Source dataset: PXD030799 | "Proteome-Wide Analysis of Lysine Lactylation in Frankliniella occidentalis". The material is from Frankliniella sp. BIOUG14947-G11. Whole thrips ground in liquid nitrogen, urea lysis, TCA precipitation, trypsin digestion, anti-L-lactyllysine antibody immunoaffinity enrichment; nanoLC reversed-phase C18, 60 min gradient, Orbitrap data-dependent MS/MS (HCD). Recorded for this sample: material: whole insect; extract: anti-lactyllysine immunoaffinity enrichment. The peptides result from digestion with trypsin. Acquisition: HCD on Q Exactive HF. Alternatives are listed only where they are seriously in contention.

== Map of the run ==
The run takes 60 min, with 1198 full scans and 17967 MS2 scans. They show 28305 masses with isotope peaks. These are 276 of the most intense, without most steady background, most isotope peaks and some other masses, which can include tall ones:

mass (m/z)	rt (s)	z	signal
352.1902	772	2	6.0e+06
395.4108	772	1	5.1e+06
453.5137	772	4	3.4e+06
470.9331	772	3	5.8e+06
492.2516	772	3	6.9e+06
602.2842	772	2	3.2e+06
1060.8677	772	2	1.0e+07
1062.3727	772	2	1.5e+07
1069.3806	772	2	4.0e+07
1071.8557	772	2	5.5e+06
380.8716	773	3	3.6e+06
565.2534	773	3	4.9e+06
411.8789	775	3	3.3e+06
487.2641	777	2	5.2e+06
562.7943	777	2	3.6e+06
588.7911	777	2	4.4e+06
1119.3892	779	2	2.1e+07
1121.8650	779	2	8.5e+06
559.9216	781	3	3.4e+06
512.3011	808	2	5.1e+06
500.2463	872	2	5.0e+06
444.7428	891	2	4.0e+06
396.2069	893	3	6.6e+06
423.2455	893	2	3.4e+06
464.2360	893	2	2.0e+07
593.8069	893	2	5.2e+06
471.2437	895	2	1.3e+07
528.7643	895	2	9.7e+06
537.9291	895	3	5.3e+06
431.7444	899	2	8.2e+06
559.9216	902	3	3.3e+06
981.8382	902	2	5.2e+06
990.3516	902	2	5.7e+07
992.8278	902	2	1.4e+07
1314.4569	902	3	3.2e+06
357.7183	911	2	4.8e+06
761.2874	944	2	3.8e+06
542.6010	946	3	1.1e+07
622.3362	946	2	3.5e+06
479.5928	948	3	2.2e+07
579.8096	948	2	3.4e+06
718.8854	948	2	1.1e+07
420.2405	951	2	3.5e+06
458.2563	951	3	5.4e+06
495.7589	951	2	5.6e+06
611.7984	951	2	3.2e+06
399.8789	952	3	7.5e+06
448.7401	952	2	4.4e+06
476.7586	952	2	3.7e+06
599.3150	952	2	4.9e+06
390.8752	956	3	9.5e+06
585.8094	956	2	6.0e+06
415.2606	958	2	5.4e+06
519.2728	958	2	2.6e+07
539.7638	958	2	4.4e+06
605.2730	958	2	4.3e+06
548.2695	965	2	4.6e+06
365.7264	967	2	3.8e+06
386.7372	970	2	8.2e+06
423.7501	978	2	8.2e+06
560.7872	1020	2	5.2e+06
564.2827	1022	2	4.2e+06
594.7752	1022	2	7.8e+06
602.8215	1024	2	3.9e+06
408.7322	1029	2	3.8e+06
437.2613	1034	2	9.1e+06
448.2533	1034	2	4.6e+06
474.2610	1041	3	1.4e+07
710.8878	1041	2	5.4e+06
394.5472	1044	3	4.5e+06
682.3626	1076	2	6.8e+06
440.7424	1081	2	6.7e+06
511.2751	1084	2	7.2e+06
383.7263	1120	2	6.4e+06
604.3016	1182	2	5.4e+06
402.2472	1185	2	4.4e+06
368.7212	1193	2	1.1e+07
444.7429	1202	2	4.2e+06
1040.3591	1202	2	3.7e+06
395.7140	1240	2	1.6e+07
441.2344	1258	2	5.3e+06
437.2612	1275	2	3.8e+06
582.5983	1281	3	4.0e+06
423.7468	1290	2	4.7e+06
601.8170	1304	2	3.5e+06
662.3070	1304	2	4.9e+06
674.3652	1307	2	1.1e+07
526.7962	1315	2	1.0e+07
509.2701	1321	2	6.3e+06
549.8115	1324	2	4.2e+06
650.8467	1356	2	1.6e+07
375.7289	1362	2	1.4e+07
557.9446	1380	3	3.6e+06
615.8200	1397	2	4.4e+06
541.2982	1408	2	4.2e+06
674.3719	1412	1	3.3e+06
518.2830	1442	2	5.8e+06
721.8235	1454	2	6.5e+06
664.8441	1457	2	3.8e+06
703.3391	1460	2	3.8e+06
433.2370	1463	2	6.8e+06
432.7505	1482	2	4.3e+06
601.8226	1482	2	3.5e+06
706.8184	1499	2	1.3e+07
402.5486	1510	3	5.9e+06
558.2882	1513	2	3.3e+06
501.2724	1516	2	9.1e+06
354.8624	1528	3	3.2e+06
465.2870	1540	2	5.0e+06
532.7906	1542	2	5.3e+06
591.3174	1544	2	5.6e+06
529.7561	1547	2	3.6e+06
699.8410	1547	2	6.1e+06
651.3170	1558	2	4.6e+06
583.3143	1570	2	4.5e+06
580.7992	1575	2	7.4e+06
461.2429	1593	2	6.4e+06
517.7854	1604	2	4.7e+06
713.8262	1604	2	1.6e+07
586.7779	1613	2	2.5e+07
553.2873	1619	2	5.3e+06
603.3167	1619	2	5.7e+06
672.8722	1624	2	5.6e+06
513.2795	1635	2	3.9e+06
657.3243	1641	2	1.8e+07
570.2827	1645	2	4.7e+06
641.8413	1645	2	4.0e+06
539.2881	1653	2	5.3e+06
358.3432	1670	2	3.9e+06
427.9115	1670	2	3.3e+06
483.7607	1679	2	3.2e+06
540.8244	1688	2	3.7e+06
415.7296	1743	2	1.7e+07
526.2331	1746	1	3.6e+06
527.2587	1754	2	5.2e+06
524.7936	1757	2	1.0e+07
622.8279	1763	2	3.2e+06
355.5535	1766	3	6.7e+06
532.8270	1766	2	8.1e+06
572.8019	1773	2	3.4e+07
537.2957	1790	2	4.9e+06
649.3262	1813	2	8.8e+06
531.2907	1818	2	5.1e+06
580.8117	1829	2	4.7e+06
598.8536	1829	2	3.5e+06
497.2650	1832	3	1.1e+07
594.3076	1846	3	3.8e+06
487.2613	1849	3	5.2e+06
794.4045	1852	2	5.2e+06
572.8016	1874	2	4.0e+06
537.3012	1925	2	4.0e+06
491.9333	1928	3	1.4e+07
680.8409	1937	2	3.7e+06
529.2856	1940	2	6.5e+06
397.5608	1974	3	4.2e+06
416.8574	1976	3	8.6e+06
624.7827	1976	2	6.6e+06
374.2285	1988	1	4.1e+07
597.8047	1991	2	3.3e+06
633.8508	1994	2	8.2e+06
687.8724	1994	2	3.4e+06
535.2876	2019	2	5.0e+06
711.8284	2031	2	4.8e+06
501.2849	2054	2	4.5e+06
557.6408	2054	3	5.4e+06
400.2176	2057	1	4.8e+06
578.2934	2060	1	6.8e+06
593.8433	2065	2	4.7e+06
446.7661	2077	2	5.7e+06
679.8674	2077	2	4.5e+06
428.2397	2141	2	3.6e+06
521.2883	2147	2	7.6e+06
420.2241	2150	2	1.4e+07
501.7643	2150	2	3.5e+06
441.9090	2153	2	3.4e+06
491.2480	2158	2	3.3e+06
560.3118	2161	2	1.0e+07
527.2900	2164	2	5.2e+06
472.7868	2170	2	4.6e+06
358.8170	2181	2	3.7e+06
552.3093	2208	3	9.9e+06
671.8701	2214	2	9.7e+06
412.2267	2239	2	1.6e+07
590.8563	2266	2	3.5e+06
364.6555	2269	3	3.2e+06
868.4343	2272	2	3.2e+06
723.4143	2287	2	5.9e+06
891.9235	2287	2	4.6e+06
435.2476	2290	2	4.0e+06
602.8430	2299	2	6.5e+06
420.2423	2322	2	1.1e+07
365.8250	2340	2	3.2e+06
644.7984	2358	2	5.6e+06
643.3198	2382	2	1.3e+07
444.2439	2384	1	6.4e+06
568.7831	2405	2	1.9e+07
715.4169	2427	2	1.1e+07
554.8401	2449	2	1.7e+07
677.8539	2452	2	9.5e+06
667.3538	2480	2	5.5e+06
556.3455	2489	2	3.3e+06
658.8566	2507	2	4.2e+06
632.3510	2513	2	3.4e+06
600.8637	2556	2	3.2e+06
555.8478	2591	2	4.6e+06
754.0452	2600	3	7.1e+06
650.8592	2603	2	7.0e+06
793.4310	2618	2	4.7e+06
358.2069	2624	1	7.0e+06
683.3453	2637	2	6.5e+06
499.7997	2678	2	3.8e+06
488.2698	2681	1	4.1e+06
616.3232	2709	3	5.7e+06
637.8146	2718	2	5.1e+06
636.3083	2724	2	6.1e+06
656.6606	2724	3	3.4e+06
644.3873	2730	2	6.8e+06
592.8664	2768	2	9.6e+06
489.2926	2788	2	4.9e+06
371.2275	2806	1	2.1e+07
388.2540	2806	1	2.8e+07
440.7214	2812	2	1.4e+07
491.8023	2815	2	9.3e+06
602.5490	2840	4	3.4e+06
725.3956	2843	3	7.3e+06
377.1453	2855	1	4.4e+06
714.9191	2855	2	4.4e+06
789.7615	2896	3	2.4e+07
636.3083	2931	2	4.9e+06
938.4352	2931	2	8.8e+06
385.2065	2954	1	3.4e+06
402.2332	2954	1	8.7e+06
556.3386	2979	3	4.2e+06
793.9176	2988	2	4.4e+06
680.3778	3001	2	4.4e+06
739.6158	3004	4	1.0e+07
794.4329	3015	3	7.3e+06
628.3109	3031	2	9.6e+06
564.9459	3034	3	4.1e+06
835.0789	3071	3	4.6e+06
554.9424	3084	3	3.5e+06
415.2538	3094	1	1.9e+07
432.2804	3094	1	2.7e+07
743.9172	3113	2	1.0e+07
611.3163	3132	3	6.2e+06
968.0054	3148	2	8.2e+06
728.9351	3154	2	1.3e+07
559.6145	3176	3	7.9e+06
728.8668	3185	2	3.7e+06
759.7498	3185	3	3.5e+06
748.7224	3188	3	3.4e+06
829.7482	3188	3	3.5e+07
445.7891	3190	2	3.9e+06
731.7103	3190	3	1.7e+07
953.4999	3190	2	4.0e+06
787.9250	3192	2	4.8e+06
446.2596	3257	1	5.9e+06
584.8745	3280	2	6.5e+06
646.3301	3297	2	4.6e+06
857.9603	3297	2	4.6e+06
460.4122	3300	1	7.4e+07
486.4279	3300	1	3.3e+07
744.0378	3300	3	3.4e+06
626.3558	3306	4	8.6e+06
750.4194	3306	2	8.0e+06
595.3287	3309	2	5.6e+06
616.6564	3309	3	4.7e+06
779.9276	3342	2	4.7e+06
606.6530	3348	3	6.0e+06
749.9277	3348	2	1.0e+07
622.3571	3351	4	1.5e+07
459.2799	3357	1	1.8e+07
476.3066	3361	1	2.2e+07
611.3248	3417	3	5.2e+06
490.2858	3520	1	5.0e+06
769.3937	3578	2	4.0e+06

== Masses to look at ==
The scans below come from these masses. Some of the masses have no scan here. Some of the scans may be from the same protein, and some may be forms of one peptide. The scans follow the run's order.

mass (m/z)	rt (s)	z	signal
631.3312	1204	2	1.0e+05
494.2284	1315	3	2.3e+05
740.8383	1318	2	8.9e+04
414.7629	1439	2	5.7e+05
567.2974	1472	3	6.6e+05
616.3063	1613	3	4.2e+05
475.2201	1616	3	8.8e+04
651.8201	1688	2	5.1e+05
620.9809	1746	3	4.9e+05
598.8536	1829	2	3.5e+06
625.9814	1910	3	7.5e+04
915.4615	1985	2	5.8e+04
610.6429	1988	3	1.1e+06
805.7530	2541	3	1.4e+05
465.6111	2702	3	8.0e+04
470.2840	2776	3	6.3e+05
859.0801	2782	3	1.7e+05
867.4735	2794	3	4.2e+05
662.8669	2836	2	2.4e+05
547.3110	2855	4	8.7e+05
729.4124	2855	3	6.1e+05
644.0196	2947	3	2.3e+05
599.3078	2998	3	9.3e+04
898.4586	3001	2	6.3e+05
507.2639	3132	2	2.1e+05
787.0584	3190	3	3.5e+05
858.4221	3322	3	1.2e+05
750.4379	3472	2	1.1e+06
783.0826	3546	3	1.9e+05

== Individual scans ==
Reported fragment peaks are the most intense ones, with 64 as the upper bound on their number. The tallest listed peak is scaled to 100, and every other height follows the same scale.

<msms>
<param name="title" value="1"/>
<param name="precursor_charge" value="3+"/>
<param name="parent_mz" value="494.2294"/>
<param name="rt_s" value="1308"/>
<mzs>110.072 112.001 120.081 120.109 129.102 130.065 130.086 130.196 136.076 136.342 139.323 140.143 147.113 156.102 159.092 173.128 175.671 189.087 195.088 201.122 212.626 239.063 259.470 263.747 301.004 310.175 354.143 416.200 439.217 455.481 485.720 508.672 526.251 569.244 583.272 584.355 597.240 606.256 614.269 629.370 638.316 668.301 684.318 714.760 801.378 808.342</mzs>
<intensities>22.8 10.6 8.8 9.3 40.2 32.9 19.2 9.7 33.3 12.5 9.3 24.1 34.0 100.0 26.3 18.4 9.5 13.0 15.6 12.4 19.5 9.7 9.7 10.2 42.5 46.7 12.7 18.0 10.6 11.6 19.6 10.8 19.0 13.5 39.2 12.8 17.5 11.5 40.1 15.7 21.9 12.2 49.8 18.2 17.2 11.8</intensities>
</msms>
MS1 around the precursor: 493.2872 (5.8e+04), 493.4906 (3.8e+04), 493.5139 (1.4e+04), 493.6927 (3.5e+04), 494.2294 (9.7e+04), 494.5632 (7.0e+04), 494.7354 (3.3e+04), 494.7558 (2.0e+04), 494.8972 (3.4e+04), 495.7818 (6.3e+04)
Assigned peaks: 147.113 y1, 310.175 y2, 439.217 y3, 526.251 y4, 583.272 y5, 684.318 y6, 354.143 b3, 597.240 b5, 129.102 y1-H2O, 130.086 y1-NH3, 189.087 a2, 569.244 a5, 110.072 imm(H), 136.076 imm(Y), 159.092 imm(W)
Plausible peptides: {"SEHGWK[Lactyl]TGSEYK": "fairly confident"}

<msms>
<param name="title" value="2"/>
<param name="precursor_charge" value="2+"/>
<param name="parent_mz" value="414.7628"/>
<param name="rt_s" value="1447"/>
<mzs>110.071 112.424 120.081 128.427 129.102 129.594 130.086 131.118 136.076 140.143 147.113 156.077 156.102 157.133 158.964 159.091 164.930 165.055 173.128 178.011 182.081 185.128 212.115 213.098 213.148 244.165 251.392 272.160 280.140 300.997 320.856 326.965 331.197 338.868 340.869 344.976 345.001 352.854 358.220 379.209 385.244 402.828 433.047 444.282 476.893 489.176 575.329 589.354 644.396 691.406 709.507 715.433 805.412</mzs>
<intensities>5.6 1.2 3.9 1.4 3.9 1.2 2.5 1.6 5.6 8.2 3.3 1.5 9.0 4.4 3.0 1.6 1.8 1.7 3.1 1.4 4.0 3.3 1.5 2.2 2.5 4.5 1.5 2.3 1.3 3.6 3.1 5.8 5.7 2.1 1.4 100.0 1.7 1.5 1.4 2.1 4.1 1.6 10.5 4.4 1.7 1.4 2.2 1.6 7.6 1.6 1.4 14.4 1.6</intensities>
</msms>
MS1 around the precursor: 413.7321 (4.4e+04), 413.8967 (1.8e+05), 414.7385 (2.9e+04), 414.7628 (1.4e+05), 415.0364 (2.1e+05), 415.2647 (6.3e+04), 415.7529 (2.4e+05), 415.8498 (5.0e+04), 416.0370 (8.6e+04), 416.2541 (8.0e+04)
Assigned peaks: 147.113 y1, 244.165 y2, 331.197 y3, 444.282 y4, 644.396 y5, 715.433 y6, 358.220 y6 2+, 185.128 b2, 385.244 b3, 129.102 y1-H2O, 130.086 y1-NH3, 157.133 a2
Plausible peptides: {"LAK[Lactyl]ISPK": "leaning"}

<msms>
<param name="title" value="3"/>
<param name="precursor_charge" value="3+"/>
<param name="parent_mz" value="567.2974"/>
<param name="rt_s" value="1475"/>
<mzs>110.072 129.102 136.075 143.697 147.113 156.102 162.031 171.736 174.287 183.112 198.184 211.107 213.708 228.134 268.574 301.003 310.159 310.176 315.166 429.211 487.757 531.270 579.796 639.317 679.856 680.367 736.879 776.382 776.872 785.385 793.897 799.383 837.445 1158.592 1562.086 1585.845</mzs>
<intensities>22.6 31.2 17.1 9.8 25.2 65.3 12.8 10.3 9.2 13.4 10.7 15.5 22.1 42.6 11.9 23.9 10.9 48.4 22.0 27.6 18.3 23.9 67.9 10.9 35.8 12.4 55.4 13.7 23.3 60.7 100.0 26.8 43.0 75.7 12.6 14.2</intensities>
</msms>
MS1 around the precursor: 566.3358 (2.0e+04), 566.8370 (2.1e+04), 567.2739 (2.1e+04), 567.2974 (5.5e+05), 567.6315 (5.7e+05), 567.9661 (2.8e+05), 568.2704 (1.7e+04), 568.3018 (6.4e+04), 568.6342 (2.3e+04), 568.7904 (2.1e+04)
Assigned peaks: 147.113 y1, 310.176 y2, 837.445 y8, 487.757 y9 2+, 531.270 y10 2+, 1158.592 y11, 579.796 y11 2+, 679.856 y12 2+, 736.879 y13 2+, 793.897 y14 2+, 228.134 b2, 129.102 y1-H2O, 785.385 y14-NH3 2+, 211.107 b2-NH3, 315.166 int. NK[Lactyl], 429.211 int. NNK[Lactyl], 110.072 imm(H), 136.075 imm(Y)
Plausible peptides: {"INNK[Lactyl]PSHGSLNGVYK": "leaning"}

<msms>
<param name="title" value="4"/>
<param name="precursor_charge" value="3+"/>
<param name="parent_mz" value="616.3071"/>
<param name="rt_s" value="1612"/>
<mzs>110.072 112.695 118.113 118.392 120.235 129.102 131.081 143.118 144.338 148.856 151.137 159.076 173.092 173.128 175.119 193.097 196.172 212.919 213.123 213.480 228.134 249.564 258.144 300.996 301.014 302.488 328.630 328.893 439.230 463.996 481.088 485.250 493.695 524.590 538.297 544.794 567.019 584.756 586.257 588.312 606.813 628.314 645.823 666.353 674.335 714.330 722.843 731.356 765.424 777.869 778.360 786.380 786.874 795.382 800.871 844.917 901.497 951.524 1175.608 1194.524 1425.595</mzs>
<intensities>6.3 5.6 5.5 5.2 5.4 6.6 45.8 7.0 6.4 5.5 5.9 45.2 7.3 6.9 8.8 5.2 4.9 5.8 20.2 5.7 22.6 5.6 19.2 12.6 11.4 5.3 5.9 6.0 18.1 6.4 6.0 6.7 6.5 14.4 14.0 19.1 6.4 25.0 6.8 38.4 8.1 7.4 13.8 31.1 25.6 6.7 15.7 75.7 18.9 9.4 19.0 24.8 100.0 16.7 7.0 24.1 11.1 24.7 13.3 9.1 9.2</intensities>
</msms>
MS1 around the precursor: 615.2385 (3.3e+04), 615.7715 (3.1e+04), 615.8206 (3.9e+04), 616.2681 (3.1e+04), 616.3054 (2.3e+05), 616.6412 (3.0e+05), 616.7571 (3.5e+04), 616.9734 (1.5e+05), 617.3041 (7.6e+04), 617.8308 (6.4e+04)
Assigned peaks: 175.119 y1, 439.230 y3, 538.297 y4, 666.353 y5, 765.424 y6, 951.524 y7, 544.794 y8 2+, 1175.608 y9, 588.312 y9 2+, 645.823 y10 2+, 674.335 y11 2+, 731.356 y12 2+, 795.382 y13 2+, 844.917 y14 2+, 159.076 b2, 258.144 b3, 786.380 b14 2+, 722.843 y12-NH3 2+, 786.874 y13-NH3 2+, 131.081 a2, 228.134 int. VQ, 110.072 imm(H)
Plausible peptides: {"SAVQNGDSHK[Carboxymethyl]VQVYTR": "leaning"}

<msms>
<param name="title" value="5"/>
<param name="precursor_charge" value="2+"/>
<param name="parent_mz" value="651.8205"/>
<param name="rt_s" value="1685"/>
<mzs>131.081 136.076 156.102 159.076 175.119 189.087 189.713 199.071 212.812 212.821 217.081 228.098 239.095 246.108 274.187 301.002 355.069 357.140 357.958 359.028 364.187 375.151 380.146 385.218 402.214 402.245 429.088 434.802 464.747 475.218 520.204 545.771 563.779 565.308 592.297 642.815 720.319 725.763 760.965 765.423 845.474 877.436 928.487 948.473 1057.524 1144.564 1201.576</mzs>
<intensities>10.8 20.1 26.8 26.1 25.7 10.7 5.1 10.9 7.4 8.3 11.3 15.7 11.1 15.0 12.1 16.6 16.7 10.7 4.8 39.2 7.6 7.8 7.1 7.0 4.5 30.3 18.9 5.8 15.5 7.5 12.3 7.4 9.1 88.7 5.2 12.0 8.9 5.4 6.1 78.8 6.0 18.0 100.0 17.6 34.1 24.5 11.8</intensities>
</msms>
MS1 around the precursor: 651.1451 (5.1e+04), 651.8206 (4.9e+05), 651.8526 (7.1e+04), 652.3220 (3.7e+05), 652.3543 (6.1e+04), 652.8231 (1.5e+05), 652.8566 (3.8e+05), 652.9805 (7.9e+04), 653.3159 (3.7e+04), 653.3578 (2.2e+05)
Assigned peaks: 175.119 y1, 274.187 y2, 402.245 y3, 565.308 y4, 765.423 y5, 928.487 y6, 464.747 y6 2+, 1057.524 y7, 1144.564 y8, 1201.576 y9, 159.076 b2, 246.108 b3, 375.151 b4, 385.218 y3-NH3, 563.779 y8-H2O 2+, 228.098 b3-H2O, 357.140 b4-H2O, 520.204 b5-H2O, 720.319 b6-H2O, 131.081 a2, 642.815 precursor-H2O 2+, 189.087 int. SE-CO, 199.071 int. SE-H2O, 217.081 int. SE, 364.187 int. YK[Lactyl], 380.146 int. SEY, 136.076 imm(Y)
Plausible peptides: {"TGSEYK[Lactyl]YQVR": "fairly confident"}

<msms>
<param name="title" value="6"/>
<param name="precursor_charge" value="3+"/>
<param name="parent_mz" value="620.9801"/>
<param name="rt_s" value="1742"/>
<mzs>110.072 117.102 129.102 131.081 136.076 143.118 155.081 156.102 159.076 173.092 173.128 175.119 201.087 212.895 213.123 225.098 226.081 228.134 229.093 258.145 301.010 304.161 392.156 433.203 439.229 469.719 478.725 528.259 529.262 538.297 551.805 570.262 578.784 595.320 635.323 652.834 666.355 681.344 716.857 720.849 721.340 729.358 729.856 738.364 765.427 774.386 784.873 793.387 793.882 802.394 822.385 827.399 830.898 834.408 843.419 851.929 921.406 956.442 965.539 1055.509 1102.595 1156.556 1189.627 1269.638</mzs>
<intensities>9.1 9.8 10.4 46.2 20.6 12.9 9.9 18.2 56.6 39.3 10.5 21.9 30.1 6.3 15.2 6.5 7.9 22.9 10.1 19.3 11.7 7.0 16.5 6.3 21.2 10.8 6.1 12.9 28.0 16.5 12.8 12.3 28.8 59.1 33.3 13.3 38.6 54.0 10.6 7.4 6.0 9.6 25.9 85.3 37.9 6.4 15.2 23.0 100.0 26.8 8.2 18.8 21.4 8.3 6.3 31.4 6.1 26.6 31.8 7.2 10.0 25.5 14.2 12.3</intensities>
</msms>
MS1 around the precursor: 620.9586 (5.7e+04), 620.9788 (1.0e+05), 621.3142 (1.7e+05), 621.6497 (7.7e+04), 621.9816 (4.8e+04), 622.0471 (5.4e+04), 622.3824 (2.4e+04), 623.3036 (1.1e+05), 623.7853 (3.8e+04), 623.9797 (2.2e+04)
Assigned peaks: 175.119 y1, 439.229 y3, 538.297 y4, 666.355 y5, 765.427 y6, 965.539 y7, 1102.595 y8, 551.805 y8 2+, 1189.627 y9, 595.320 y9 2+, 652.834 y10 2+, 681.344 y11 2+, 738.364 y12 2+, 802.394 y13 2+, 851.929 y14 2+, 159.076 b2, 258.145 b3, 793.387 b14 2+, 729.358 y12-H2O 2+, 729.856 y12-NH3 2+, 793.882 y13-NH3 2+, 843.419 y14-NH3 2+, 784.873 b14-NH3 2+, 131.081 a2, 225.098 int. SH, 228.134 int. VQ, 110.072 imm(H), 136.076 imm(Y)
Plausible peptides: {"SAVQNGDSHK[Lactyl]VQVYTR": "fairly confident"}

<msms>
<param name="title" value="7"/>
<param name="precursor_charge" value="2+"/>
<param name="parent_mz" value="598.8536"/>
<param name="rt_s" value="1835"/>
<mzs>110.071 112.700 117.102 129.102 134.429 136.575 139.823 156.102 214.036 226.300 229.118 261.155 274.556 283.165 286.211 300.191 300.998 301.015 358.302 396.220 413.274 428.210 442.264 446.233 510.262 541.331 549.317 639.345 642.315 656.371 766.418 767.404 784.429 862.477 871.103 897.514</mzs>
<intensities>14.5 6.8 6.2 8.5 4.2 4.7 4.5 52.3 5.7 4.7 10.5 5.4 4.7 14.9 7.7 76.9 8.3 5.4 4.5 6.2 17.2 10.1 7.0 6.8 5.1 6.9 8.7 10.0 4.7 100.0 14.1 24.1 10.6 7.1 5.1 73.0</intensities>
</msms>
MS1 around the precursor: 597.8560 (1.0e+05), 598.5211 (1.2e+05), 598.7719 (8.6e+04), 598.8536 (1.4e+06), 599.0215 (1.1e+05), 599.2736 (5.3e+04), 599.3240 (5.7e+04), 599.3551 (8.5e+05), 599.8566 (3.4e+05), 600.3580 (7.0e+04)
Assigned peaks: 261.155 y2, 446.233 y4, 656.371 y6, 784.429 y7, 897.514 y8, 549.317 y9 2+, 300.191 b2, 413.274 b3, 541.331 b4, 129.102 y1-H2O, 639.345 y6-NH3, 767.404 y7-NH3, 283.165 b2-NH3, 396.220 int. PINA, 442.264 int. K[Lactyl]LQ, 510.262 int. PINAN
Plausible peptides: {"VK[Lactyl]LQPINANK": "leaning"}

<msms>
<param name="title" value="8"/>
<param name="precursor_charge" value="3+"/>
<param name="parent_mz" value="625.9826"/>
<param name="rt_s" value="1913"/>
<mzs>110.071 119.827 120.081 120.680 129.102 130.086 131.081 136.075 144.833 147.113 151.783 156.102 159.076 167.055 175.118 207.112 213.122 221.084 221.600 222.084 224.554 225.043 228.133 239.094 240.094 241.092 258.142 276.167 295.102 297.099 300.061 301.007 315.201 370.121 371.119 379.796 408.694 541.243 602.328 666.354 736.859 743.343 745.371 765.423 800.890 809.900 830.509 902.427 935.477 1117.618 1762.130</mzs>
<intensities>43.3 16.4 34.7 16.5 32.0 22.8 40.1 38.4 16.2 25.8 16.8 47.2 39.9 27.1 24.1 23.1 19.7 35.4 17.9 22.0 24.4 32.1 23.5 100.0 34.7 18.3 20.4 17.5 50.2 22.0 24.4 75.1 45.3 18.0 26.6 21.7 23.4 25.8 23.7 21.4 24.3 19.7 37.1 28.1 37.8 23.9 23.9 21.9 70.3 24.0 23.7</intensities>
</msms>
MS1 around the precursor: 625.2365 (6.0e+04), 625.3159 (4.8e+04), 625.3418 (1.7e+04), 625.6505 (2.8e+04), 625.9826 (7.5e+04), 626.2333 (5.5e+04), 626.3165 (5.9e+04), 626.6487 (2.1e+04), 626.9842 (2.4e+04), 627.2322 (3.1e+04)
Assigned peaks: 175.118 y1, 276.167 y2, 666.354 y5, 765.423 y6, 602.328 y9 2+, 745.371 y12 2+, 159.076 b2, 258.142 b3, 736.859 y12-NH3 2+, 800.890 y13-NH3 2+, 131.081 a2, 110.071 imm(H), 136.075 imm(Y)
Plausible peptides: {"SAVQNGDSHK[hydroxyisobutyryl]VQVYTR isolated at M+1": "fairly confident"}

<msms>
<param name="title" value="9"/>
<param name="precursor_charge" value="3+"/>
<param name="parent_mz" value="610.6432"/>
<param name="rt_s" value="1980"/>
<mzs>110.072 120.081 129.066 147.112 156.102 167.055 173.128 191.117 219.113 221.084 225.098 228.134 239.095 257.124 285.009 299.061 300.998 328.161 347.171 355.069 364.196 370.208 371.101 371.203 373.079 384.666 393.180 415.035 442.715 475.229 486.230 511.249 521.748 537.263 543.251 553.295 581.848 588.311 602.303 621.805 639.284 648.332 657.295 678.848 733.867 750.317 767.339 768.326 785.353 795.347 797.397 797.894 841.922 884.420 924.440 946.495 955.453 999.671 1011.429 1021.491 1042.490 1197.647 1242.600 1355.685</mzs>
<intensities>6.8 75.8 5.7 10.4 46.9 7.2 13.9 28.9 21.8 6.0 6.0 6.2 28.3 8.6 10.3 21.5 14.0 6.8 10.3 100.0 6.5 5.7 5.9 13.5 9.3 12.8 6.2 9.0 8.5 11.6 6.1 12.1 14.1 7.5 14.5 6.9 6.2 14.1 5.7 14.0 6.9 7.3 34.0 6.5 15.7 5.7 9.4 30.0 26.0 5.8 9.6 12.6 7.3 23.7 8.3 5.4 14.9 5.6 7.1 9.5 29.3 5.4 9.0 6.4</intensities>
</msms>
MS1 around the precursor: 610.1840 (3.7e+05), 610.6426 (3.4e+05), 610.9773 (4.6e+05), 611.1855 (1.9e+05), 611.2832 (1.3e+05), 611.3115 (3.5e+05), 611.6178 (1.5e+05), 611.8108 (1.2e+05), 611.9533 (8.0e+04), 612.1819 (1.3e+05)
Assigned peaks: 147.112 y1, 371.203 y3, 486.230 y4, 543.251 y5, 657.295 y6, 785.353 y7, 393.180 y7 2+, 884.420 y8, 442.715 y8 2+, 955.453 y9, 1042.490 y10, 521.748 y10 2+, 1242.600 y11, 621.805 y11 2+, 1355.685 y12, 841.922 y15 2+, 219.113 b2, 347.171 b3, 475.229 b4, 588.311 b5, 946.495 b8, 639.284 y6-H2O, 767.339 y7-H2O, 768.326 y7-NH3, 384.666 y7-NH3 2+, 733.867 y13-NH3 2+, 797.397 y14-H2O 2+, 797.894 y14-NH3 2+, 191.117 a2, 225.098 int. SH, 228.134 int. VQ, 257.124 int. QQ, 328.161 int. AQQ, 370.208 int. QQL, 110.072 imm(H), 120.081 imm(F)
Plausible peptides: {"FAQQLK[Lactyl]SAVQNGDSHK": "fairly confident"}

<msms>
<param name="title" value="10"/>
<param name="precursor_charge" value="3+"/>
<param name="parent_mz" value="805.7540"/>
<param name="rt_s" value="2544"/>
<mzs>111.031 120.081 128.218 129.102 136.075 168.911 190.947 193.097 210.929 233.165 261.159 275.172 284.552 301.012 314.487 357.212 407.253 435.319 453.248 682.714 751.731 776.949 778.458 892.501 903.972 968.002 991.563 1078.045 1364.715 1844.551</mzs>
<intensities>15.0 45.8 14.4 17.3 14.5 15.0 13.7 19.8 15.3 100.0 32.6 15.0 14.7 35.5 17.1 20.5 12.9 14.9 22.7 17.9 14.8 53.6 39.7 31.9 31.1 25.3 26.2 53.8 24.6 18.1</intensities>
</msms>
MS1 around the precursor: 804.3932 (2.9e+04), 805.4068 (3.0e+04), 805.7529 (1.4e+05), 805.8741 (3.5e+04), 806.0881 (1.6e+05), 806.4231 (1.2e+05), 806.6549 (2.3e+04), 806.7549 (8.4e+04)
Assigned peaks: 275.172 y2, 778.458 y7, 892.501 y8, 991.563 y9, 1364.715 y13, 903.972 y18 2+, 968.002 y19 2+, 1078.045 y21 2+, 261.159 b2, 129.102 y1-H2O, 357.212 y3-NH3, 233.165 a2, 120.081 imm(F), 136.075 imm(Y)
Plausible peptides: {"FIGYQGSNIAASSQVNPVHAVQK": "fairly confident"}

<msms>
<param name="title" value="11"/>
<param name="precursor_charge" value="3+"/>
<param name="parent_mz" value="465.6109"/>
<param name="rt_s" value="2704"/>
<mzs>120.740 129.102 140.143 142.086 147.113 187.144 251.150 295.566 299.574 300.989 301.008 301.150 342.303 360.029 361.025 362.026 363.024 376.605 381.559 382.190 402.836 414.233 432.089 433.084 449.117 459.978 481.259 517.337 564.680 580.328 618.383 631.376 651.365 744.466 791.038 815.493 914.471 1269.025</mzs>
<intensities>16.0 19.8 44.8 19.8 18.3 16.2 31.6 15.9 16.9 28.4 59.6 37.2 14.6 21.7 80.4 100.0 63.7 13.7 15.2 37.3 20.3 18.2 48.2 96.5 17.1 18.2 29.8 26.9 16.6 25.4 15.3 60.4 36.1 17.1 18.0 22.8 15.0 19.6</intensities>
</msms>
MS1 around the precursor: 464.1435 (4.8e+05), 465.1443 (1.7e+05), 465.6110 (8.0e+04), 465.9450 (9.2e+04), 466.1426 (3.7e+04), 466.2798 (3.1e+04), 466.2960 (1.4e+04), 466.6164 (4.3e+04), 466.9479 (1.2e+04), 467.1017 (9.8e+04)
Assigned peaks: 147.113 y1, 517.337 y4, 631.376 y5, 744.466 y6, 815.493 y7, 251.150 b2, 382.190 b3, 481.259 b4, 580.328 b5, 651.365 b6, 129.102 y1-H2O, 414.233 int. LNK[Carboxymethyl]
Plausible peptides: {"LHMVVALNK[Carboxymethyl]LAK": "leaning"}

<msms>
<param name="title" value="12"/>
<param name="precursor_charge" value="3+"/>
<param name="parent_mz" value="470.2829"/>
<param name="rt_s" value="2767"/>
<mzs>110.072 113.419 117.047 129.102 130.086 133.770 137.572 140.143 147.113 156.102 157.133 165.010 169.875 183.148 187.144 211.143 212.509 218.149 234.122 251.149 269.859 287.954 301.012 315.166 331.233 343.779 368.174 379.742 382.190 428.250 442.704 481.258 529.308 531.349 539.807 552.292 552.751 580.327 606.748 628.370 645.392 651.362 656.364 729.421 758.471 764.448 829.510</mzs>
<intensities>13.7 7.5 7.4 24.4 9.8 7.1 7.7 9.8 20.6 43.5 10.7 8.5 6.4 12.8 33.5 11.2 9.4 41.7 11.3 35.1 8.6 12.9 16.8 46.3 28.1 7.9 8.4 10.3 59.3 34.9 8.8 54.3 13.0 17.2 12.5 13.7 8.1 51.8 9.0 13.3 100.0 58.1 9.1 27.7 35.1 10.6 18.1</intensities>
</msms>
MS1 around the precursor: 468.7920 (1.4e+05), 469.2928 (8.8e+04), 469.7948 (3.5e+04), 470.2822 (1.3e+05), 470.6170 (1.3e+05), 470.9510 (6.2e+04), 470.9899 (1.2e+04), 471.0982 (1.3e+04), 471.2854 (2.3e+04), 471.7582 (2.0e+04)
Assigned peaks: 147.113 y1, 218.149 y2, 331.233 y3, 531.349 y4, 645.392 y5, 758.471 y6, 379.742 y6 2+, 829.510 y7, 251.149 b2, 382.190 b3, 481.258 b4, 580.327 b5, 651.362 b6, 764.448 b7, 539.807 b9 2+, 129.102 y1-H2O, 130.086 y1-NH3, 628.370 y5-NH3, 315.166 int. NK[Lactyl], 368.174 int. HMV, 428.250 int. LNK[Lactyl], 110.072 imm(H)
Plausible peptides: {"LHMVVALNK[Lactyl]LAK": "fairly confident"}

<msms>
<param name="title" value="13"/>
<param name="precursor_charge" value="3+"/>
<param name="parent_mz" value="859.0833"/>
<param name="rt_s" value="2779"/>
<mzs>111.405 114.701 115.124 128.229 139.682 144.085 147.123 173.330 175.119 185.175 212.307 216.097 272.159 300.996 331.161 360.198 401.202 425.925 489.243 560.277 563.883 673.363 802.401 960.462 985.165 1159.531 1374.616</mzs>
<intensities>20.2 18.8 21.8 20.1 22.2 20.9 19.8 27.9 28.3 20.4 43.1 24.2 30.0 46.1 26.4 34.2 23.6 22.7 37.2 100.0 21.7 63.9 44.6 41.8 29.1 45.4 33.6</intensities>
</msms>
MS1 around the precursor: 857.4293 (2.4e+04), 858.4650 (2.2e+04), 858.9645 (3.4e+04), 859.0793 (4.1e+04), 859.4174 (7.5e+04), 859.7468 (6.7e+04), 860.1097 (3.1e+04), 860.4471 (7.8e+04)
Assigned peaks: 175.119 y1, 360.198 y3, 489.243 y4, 560.277 y5, 673.363 y6, 802.401 y7, 1159.531 y10, 1374.616 y12, 272.159 b3, 401.202 b4, 216.097 int. QS
Plausible peptides: {"SAIESAAN[Deamidated]K[hydroxyisobutyryl]LQSQDNQELAENAR isolated at M+1": "doubtful", "SAIESAANK[hydroxyisobutyryl]LQ[Deamidated]SQDNQELAENAR isolated at M+1": "doubtful"}

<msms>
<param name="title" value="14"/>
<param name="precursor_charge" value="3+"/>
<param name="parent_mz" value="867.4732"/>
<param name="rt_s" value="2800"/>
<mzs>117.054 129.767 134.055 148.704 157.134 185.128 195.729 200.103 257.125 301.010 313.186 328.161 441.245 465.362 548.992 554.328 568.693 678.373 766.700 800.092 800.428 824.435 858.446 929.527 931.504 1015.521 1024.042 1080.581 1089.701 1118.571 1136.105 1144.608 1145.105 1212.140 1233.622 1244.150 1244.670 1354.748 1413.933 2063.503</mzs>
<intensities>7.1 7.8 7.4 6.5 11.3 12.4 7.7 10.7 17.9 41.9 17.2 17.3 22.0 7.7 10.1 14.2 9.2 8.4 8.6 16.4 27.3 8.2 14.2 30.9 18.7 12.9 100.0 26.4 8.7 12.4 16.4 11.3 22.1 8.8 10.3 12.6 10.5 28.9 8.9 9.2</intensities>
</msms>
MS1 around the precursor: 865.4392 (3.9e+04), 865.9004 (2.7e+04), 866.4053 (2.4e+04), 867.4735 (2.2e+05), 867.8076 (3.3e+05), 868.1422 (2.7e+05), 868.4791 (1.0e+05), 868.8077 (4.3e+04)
Assigned peaks: 929.527 y8, 1354.748 y12, 931.504 y16 2+, 1024.042 y18 2+, 1080.581 y19 2+, 1144.608 y20 2+, 1244.150 y22 2+, 185.128 b2, 313.186 b3, 441.245 b4, 554.328 b5, 1015.521 y18-NH3 2+, 1136.105 y20-NH3 2+, 157.134 a2, 200.103 int. AQ, 257.125 int. QQ, 328.161 int. AQQ, 1145.105 y20 2+ M+1
Plausible peptides: {"IAQQIGQELQHPSQIPEKATLAK[Lactyl]": "doubtful", "IAQQIGQELQHPSQIPEK[Lactyl]ATLAK": "doubtful"}
These differ only in where the modification sits.

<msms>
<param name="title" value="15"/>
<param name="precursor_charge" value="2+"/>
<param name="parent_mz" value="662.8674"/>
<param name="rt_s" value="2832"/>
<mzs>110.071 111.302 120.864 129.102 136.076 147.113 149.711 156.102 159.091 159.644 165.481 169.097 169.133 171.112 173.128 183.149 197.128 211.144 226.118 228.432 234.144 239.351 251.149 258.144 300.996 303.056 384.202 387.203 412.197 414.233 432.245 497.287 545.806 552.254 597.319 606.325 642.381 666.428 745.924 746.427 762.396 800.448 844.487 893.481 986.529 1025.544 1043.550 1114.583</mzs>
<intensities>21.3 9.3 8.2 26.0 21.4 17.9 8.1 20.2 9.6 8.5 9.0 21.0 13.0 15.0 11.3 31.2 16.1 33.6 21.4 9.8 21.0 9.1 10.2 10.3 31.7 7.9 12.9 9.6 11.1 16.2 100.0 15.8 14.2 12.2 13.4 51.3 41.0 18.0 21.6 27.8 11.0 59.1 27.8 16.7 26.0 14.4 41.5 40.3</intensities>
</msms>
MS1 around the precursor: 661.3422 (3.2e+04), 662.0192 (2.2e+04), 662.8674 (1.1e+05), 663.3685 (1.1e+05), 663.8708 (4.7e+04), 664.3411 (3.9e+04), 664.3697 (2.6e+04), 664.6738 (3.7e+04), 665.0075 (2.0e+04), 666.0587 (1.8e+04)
Assigned peaks: 147.113 y1, 234.144 y2, 432.245 y4, 642.381 y6, 800.448 y8, 986.529 y9, 1043.550 y10, 1114.583 y11, 606.325 y12 2+, 211.144 b2, 893.481 b9, 129.102 y1-H2O, 414.233 y4-H2O, 1025.544 y10-H2O, 597.319 y12-H2O 2+, 762.396 b8-H2O, 183.149 a2, 169.097 int. PA, 226.118 int. PAG, 412.197 int. PAGW, 159.091 imm(W)
Plausible peptides: {"LPAGWGTPIPTSK": "confident"}

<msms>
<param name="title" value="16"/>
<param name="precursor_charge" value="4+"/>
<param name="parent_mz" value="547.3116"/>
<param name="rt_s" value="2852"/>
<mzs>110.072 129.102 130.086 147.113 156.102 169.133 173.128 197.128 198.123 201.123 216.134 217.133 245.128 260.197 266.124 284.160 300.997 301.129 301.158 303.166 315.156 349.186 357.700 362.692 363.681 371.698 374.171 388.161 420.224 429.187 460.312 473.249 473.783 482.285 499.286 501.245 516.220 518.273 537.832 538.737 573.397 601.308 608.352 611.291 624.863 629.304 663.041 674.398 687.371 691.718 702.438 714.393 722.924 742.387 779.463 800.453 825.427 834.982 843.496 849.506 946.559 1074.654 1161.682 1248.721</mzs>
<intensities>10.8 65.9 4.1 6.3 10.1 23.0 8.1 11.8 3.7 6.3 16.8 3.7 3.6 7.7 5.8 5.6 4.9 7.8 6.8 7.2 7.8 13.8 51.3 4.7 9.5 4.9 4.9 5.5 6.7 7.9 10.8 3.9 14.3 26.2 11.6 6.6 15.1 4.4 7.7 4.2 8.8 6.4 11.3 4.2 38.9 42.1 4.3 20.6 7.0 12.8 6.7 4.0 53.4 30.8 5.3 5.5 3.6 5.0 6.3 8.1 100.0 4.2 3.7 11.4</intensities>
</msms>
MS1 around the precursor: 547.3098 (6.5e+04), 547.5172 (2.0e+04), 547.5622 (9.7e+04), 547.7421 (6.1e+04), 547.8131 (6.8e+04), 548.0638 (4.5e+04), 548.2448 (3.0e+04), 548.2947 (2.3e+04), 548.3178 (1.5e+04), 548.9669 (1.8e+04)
Assigned peaks: 147.113 y1, 260.197 y2, 460.312 y3, 573.397 y4, 702.438 y5, 849.506 y6, 946.559 y7, 473.783 y7 2+, 1074.654 y8, 537.832 y8 2+, 1161.682 y9, 1248.721 y10, 624.863 y10 2+, 674.398 y11 2+, 722.924 y12 2+, 482.285 y12 3+, 779.463 y13 2+, 843.496 y14 2+, 608.352 y15 3+, 691.718 y17 3+, 201.123 b2, 501.245 b4, 629.304 b5, 315.156 b5 2+, 742.387 b6, 371.698 b6 2+, 420.224 b7 2+, 129.102 y1-H2O, 130.086 y1-NH3, 834.982 y14-NH3 2+, 611.291 b5-H2O, 362.692 b6-H2O 2+, 173.128 a2, 473.249 a4, 601.308 a5, 714.393 a6, 169.133 int. PV-CO, 197.128 int. PV, 198.123 int. SK-H2O, 216.134 int. SK, 217.133 int. PF-CO, 245.128 int. PF, 266.124 int. HQ, 284.160 int. PVS, 301.129 int. YH, 303.166 int. SSK, 374.171 int. PFE, 388.161 int. SYH, 429.187 int. YHQ, 499.286 int. PVSSK, 516.220 int. SYHQ, 687.371 int. PFEIK[Lactyl], 800.453 int. PFEIK[Lactyl]L, 110.072 imm(H)
Plausible peptides: {"LSYHQLPVSSKPFEIK[Lactyl]LK": "fairly confident"}

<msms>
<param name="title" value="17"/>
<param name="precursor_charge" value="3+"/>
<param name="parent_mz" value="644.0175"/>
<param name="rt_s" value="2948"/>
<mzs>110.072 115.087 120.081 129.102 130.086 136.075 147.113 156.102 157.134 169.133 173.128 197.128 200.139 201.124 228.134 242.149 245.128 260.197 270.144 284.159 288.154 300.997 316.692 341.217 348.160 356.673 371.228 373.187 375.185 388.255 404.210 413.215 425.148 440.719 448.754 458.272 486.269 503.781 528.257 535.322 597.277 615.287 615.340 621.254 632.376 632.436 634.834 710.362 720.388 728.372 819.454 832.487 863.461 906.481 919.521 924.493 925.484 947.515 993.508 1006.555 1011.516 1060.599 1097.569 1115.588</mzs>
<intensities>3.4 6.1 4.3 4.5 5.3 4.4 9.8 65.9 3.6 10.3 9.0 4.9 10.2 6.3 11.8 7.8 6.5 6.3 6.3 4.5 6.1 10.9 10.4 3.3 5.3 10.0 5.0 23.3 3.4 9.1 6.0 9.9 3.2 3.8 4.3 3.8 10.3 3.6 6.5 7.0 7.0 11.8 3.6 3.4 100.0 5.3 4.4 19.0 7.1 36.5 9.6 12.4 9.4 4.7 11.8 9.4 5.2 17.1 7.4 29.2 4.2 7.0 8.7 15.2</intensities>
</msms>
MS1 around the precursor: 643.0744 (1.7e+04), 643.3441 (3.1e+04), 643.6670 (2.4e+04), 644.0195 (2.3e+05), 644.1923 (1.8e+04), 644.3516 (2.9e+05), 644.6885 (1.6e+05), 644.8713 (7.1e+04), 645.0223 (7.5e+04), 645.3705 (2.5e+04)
Assigned peaks: 147.113 y1, 260.197 y2, 388.255 y3, 535.322 y4, 632.376 y5, 316.692 y5 2+, 832.487 y6, 919.521 y7, 1006.555 y8, 503.781 y8 2+, 228.134 b2, 528.257 b4, 615.287 b5, 728.372 b6, 413.215 b7 2+, 924.493 b8, 1011.516 b9, 129.102 y1-H2O, 130.086 y1-NH3, 371.228 y3-NH3, 373.187 b3-H2O, 597.277 b5-H2O, 710.362 b6-H2O, 404.210 b7-H2O 2+, 906.481 b8-H2O, 993.508 b9-H2O, 200.139 a2, 169.133 int. PV-CO, 173.128 int. SL-CO, 197.128 int. PV, 201.124 int. SL, 242.149 int. QI, 245.128 int. PF, 270.144 int. SK[Lactyl]-H2O, 284.159 int. PVS, 288.154 int. SK[Lactyl], 375.185 int. SSK[Lactyl], 486.269 int. PFQI, 110.072 imm(H), 120.081 imm(F), 136.075 imm(Y)
Plausible peptides: {"LNYHSLPVSSK[Lactyl]PFQIK": "fairly confident"}

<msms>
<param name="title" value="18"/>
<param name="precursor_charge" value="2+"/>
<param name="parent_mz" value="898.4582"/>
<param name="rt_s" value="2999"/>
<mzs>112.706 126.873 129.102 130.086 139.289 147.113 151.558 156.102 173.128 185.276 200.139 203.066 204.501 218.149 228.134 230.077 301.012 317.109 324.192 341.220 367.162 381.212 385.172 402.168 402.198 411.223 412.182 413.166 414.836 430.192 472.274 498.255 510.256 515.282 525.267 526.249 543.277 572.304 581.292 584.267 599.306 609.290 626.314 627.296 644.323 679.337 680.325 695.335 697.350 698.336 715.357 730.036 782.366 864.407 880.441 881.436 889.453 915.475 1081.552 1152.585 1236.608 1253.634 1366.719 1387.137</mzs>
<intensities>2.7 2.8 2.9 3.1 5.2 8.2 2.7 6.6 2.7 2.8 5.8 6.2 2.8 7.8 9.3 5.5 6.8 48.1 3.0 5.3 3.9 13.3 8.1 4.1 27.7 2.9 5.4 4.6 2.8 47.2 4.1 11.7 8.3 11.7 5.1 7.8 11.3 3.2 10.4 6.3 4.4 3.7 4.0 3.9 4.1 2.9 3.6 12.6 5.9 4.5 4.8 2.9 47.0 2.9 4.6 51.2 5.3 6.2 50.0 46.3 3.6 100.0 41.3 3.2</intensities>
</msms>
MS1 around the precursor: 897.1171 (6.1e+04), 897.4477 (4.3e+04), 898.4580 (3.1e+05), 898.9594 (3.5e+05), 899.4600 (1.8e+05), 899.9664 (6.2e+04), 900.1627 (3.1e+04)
Assigned peaks: 147.113 y1, 218.149 y2, 381.212 y3, 510.256 y4, 581.292 y5, 695.335 y6, 782.366 y7, 881.436 y8, 1081.552 y9, 1152.585 y10, 1253.634 y11, 1366.719 y12, 203.066 b2, 317.109 b3, 430.192 b4, 543.277 b5, 644.323 b6, 715.357 b7, 915.475 b8, 129.102 y1-H2O, 130.086 y1-NH3, 200.139 y2-H2O, 864.407 y8-NH3, 1236.608 y11-NH3, 412.182 b4-H2O, 413.166 b4-NH3, 525.267 b5-H2O, 526.249 b5-NH3, 626.314 b6-H2O, 627.296 b6-NH3, 697.350 b7-H2O, 698.336 b7-NH3, 599.306 b11-H2O 2+, 402.198 a4, 515.282 a5, 889.453 precursor-H2O 2+, 228.134 int. NL, 230.077 int. DN, 341.220 int. NLL, 472.274 int. TAK[Lactyl]V
Plausible peptides: {"SDNLLTAK[Lactyl]VSNAEYAK": "fairly confident"}

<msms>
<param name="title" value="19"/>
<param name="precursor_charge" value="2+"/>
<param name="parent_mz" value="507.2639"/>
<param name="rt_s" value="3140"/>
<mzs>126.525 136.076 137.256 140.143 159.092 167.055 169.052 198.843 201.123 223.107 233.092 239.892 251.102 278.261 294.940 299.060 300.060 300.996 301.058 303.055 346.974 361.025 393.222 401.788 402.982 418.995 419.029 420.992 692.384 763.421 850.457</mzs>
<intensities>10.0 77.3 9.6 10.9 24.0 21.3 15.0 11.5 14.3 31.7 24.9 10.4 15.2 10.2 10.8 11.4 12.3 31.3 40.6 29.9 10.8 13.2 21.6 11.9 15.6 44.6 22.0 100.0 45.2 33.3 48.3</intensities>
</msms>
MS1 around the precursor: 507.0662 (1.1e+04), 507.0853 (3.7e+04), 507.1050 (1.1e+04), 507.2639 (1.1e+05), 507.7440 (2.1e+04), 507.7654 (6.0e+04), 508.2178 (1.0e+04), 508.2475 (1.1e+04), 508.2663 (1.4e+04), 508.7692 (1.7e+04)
Assigned peaks: 393.222 y3, 692.384 y5, 763.421 y6, 850.457 y7, 251.102 b2, 233.092 b2-H2O, 223.107 a2, 136.076 imm(Y), 159.092 imm(W)
Plausible peptides: {"YSAWIAFR": "confident"}

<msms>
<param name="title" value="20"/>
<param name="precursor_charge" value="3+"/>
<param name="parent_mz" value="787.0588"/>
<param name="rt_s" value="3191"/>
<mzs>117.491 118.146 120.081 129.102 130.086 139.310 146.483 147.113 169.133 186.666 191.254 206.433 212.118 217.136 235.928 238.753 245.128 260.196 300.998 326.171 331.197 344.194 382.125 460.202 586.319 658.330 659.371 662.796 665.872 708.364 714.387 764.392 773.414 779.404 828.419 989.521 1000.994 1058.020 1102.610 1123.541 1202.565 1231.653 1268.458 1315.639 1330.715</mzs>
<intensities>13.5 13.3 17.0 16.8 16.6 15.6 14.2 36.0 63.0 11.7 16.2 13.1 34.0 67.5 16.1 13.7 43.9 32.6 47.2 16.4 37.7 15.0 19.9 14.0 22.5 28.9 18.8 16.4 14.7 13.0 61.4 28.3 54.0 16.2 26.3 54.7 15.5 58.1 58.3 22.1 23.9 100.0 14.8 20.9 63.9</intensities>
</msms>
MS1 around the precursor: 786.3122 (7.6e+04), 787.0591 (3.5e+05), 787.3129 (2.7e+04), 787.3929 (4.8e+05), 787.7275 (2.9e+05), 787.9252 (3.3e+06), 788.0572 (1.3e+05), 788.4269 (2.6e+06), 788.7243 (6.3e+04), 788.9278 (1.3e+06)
Assigned peaks: 147.113 y1, 331.197 y3, 764.392 y14 2+, 828.419 y15 2+, 245.128 b2, 129.102 y1-H2O, 130.086 y1-NH3, 217.136 a2
Plausible peptides: {"IMN[Deamidated]EK[hydroxyisobutyryl]QIEQAAHELYAAPSK isolated at M+1": "doubtful"}

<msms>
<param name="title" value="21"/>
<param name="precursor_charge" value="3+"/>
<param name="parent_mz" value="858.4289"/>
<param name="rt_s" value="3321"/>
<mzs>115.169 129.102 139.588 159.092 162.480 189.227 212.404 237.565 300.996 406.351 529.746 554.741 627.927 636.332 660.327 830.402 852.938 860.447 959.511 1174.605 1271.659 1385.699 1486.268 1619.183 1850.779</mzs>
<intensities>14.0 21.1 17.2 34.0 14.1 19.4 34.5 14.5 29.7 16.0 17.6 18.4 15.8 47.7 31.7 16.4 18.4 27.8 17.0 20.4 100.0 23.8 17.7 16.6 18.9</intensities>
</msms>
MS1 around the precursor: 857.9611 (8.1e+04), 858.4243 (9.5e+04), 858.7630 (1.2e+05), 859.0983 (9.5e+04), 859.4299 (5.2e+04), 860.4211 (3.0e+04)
Assigned peaks: 660.327 y5, 860.447 y6, 959.511 y7, 1174.605 y10, 1271.659 y11, 636.332 y11 2+, 1385.699 y12, 129.102 y1-H2O, 159.092 imm(W)
Plausible peptides: {"NAQQFAASWAINPSGAVK[Lactyl]EQQQK": "tentative"}

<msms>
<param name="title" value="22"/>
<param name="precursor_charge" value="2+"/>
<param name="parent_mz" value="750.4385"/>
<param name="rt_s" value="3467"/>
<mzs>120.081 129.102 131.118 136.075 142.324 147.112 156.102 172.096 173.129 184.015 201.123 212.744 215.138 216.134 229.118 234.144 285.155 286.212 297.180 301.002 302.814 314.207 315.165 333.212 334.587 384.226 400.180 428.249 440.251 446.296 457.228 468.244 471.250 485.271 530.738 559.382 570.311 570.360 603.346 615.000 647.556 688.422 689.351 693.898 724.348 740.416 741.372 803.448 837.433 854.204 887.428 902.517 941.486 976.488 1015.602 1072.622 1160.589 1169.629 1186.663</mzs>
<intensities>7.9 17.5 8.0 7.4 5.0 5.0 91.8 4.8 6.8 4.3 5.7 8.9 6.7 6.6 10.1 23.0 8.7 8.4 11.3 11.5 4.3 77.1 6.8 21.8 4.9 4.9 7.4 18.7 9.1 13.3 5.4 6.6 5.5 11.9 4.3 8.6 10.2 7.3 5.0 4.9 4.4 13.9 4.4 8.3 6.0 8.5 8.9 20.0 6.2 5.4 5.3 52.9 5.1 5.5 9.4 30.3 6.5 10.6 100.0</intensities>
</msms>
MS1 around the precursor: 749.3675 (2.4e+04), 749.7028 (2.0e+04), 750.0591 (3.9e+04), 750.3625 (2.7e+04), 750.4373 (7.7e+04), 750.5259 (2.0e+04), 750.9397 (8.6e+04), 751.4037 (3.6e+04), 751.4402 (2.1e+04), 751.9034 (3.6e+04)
Assigned peaks: 147.112 y1, 234.144 y2, 333.212 y3, 446.296 y4, 559.382 y5, 688.422 y6, 803.448 y7, 902.517 y8, 1015.602 y9, 1072.622 y10, 1186.663 y11, 693.898 y12 2+, 314.207 b2, 428.249 b3, 485.271 b4, 941.486 b8, 471.250 b8 2+, 129.102 y1-H2O, 216.134 y2-H2O, 1169.629 y11-NH3, 297.180 b2-NH3, 468.244 b4-NH3, 286.212 a2, 285.155 int. NGI, 315.165 int. K[Lactyl]N, 384.226 int. NGIV, 457.228 int. IVDE
Plausible peptides: {"LK[Lactyl]NGIVDELIVSK": "fairly confident"}

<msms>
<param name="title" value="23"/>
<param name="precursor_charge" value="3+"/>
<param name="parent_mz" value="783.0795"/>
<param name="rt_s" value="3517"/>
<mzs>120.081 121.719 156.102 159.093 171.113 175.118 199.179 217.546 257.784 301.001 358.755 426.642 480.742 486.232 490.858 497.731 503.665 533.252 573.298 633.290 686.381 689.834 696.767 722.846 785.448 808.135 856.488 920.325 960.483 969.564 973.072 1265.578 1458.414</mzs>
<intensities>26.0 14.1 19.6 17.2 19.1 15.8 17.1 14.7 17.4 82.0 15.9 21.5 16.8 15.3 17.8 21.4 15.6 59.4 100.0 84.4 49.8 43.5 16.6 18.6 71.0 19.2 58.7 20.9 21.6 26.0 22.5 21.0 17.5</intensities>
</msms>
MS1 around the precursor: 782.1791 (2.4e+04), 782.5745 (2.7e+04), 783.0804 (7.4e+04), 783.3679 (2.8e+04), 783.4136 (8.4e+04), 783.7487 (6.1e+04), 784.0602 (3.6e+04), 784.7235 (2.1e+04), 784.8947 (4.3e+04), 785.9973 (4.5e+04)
Assigned peaks: 175.118 y1, 573.298 y5, 686.381 y6, 785.448 y7, 856.488 y8, 969.564 y9, 497.731 b8 2+, 533.252 b9 2+, 1265.578 b11, 633.290 b11 2+, 689.834 b12 2+, 171.113 int. AV
Plausible peptides: {"NHK[Lactyl]VQGEEAAELLAVLPETAR": "tentative"}

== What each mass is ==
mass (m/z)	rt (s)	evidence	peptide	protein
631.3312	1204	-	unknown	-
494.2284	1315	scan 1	SEHGWK[Lactyl]TGSEYK	Vitellogenin-1 (A0A6J1RUH2)
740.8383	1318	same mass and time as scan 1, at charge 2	SEHGWK[Lactyl]TGSEYK	Vitellogenin-1 (A0A6J1RUH2)
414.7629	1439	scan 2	LAK[Lactyl]ISPK (uncertain)	Vitellogenin-1 (A0A6J1RUH2), if the peptide is right
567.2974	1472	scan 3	INNK[Lactyl]PSHGSLNGVYK (uncertain)	Vitellogenin-1 (A0A6J1RUH2), if the peptide is right
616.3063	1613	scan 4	SAVQNGDSHK[Carboxymethyl]VQVYTR (uncertain)	Vitellogenin-1 (A0A6J1RUH2), if the peptide is right
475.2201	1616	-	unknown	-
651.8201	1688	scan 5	TGSEYK[Lactyl]YQVR	Vitellogenin-1 (A0A6J1RUH2)
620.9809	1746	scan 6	SAVQNGDSHK[Lactyl]VQVYTR	Vitellogenin-1 (A0A6J1RUH2)
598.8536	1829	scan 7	VK[Lactyl]LQPINANK (uncertain)	Vitellogenin-1 (A0A6J1RUH2), if the peptide is right
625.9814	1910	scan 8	SAVQNGDSHK[hydroxyisobutyryl]VQVYTR isolated at M+1	Vitellogenin-1 (A0A6J1RUH2)
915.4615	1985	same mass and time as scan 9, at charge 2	FAQQLK[Lactyl]SAVQNGDSHK	Vitellogenin-1 (A0A6J1RUH2)
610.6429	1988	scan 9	FAQQLK[Lactyl]SAVQNGDSHK	Vitellogenin-1 (A0A6J1RUH2)
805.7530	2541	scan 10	FIGYQGSNIAASSQVNPVHAVQK	Vitellogenin-1 (A0A6J1RUH2)
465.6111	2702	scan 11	LHMVVALNK[Carboxymethyl]LAK (uncertain)	Vitellogenin-1 (A0A6J1RUH2), if the peptide is right
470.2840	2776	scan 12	LHMVVALNK[Lactyl]LAK	Vitellogenin-1 (A0A6J1RUH2)
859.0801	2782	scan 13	SAIESAAN[Deamidated]K[hydroxyisobutyryl]LQSQDNQELAENAR isolated at M+1 (only a guess)	Vitellogenin-1 (A0A6J1RUH2), if the peptide is right
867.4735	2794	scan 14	IAQQIGQELQHPSQIPEKATLAK[Lactyl] (only a guess)	Vitellogenin-1 (A0A6J1RUH2), if the peptide is right
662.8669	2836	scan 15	LPAGWGTPIPTSK	Vitellogenin-1 (A0A6J1RUH2)
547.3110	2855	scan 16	LSYHQLPVSSKPFEIK[Lactyl]LK	Vitellogenin-1 (A0A6J1RUH2)
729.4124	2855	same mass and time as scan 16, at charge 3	LSYHQLPVSSKPFEIK[Lactyl]LK	Vitellogenin-1 (A0A6J1RUH2)
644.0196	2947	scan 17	LNYHSLPVSSK[Lactyl]PFQIK	a variant or close relative of Vitellogenin-1 (A0A6J1RUH2)
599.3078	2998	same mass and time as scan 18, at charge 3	SDNLLTAK[Lactyl]VSNAEYAK	a variant or close relative of Vitellogenin-1 (A0A6J1RUH2)
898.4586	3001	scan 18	SDNLLTAK[Lactyl]VSNAEYAK	a variant or close relative of Vitellogenin-1 (A0A6J1RUH2)
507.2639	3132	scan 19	YSAWIAFR	Vitellogenin-1 (A0A6J1RUH2)
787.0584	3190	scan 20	IMN[Deamidated]EK[hydroxyisobutyryl]QIEQAAHELYAAPSK isolated at M+1 (only a guess)	Vitellogenin-1 (A0A6J1RUH2), if the peptide is right
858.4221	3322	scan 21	NAQQFAASWAINPSGAVK[Lactyl]EQQQK (only a guess)	a variant or close relative of Vitellogenin-1 (A0A6J1RUH2), if the peptide is right
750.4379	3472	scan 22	LK[Lactyl]NGIVDELIVSK	Vitellogenin-1 (A0A6J1RUH2)
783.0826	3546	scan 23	NHK[Lactyl]VQGEEAAELLAVLPETAR (only a guess)	Vitellogenin-1 (A0A6J1RUH2), if the peptide is right

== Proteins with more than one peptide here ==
- Scans 1, 5, 6, 8, 9, 10, 12, 15, 16, 17, 18, 19 and 22: 12 peptides of Vitellogenin-1 (LOC113202497, A0A6J1RUH2, Frankliniella occidentalis) or of its close relatives. Scans 2, 3, 4, 7, 11, 13, 14, 20, 21 and 23 may belong here too.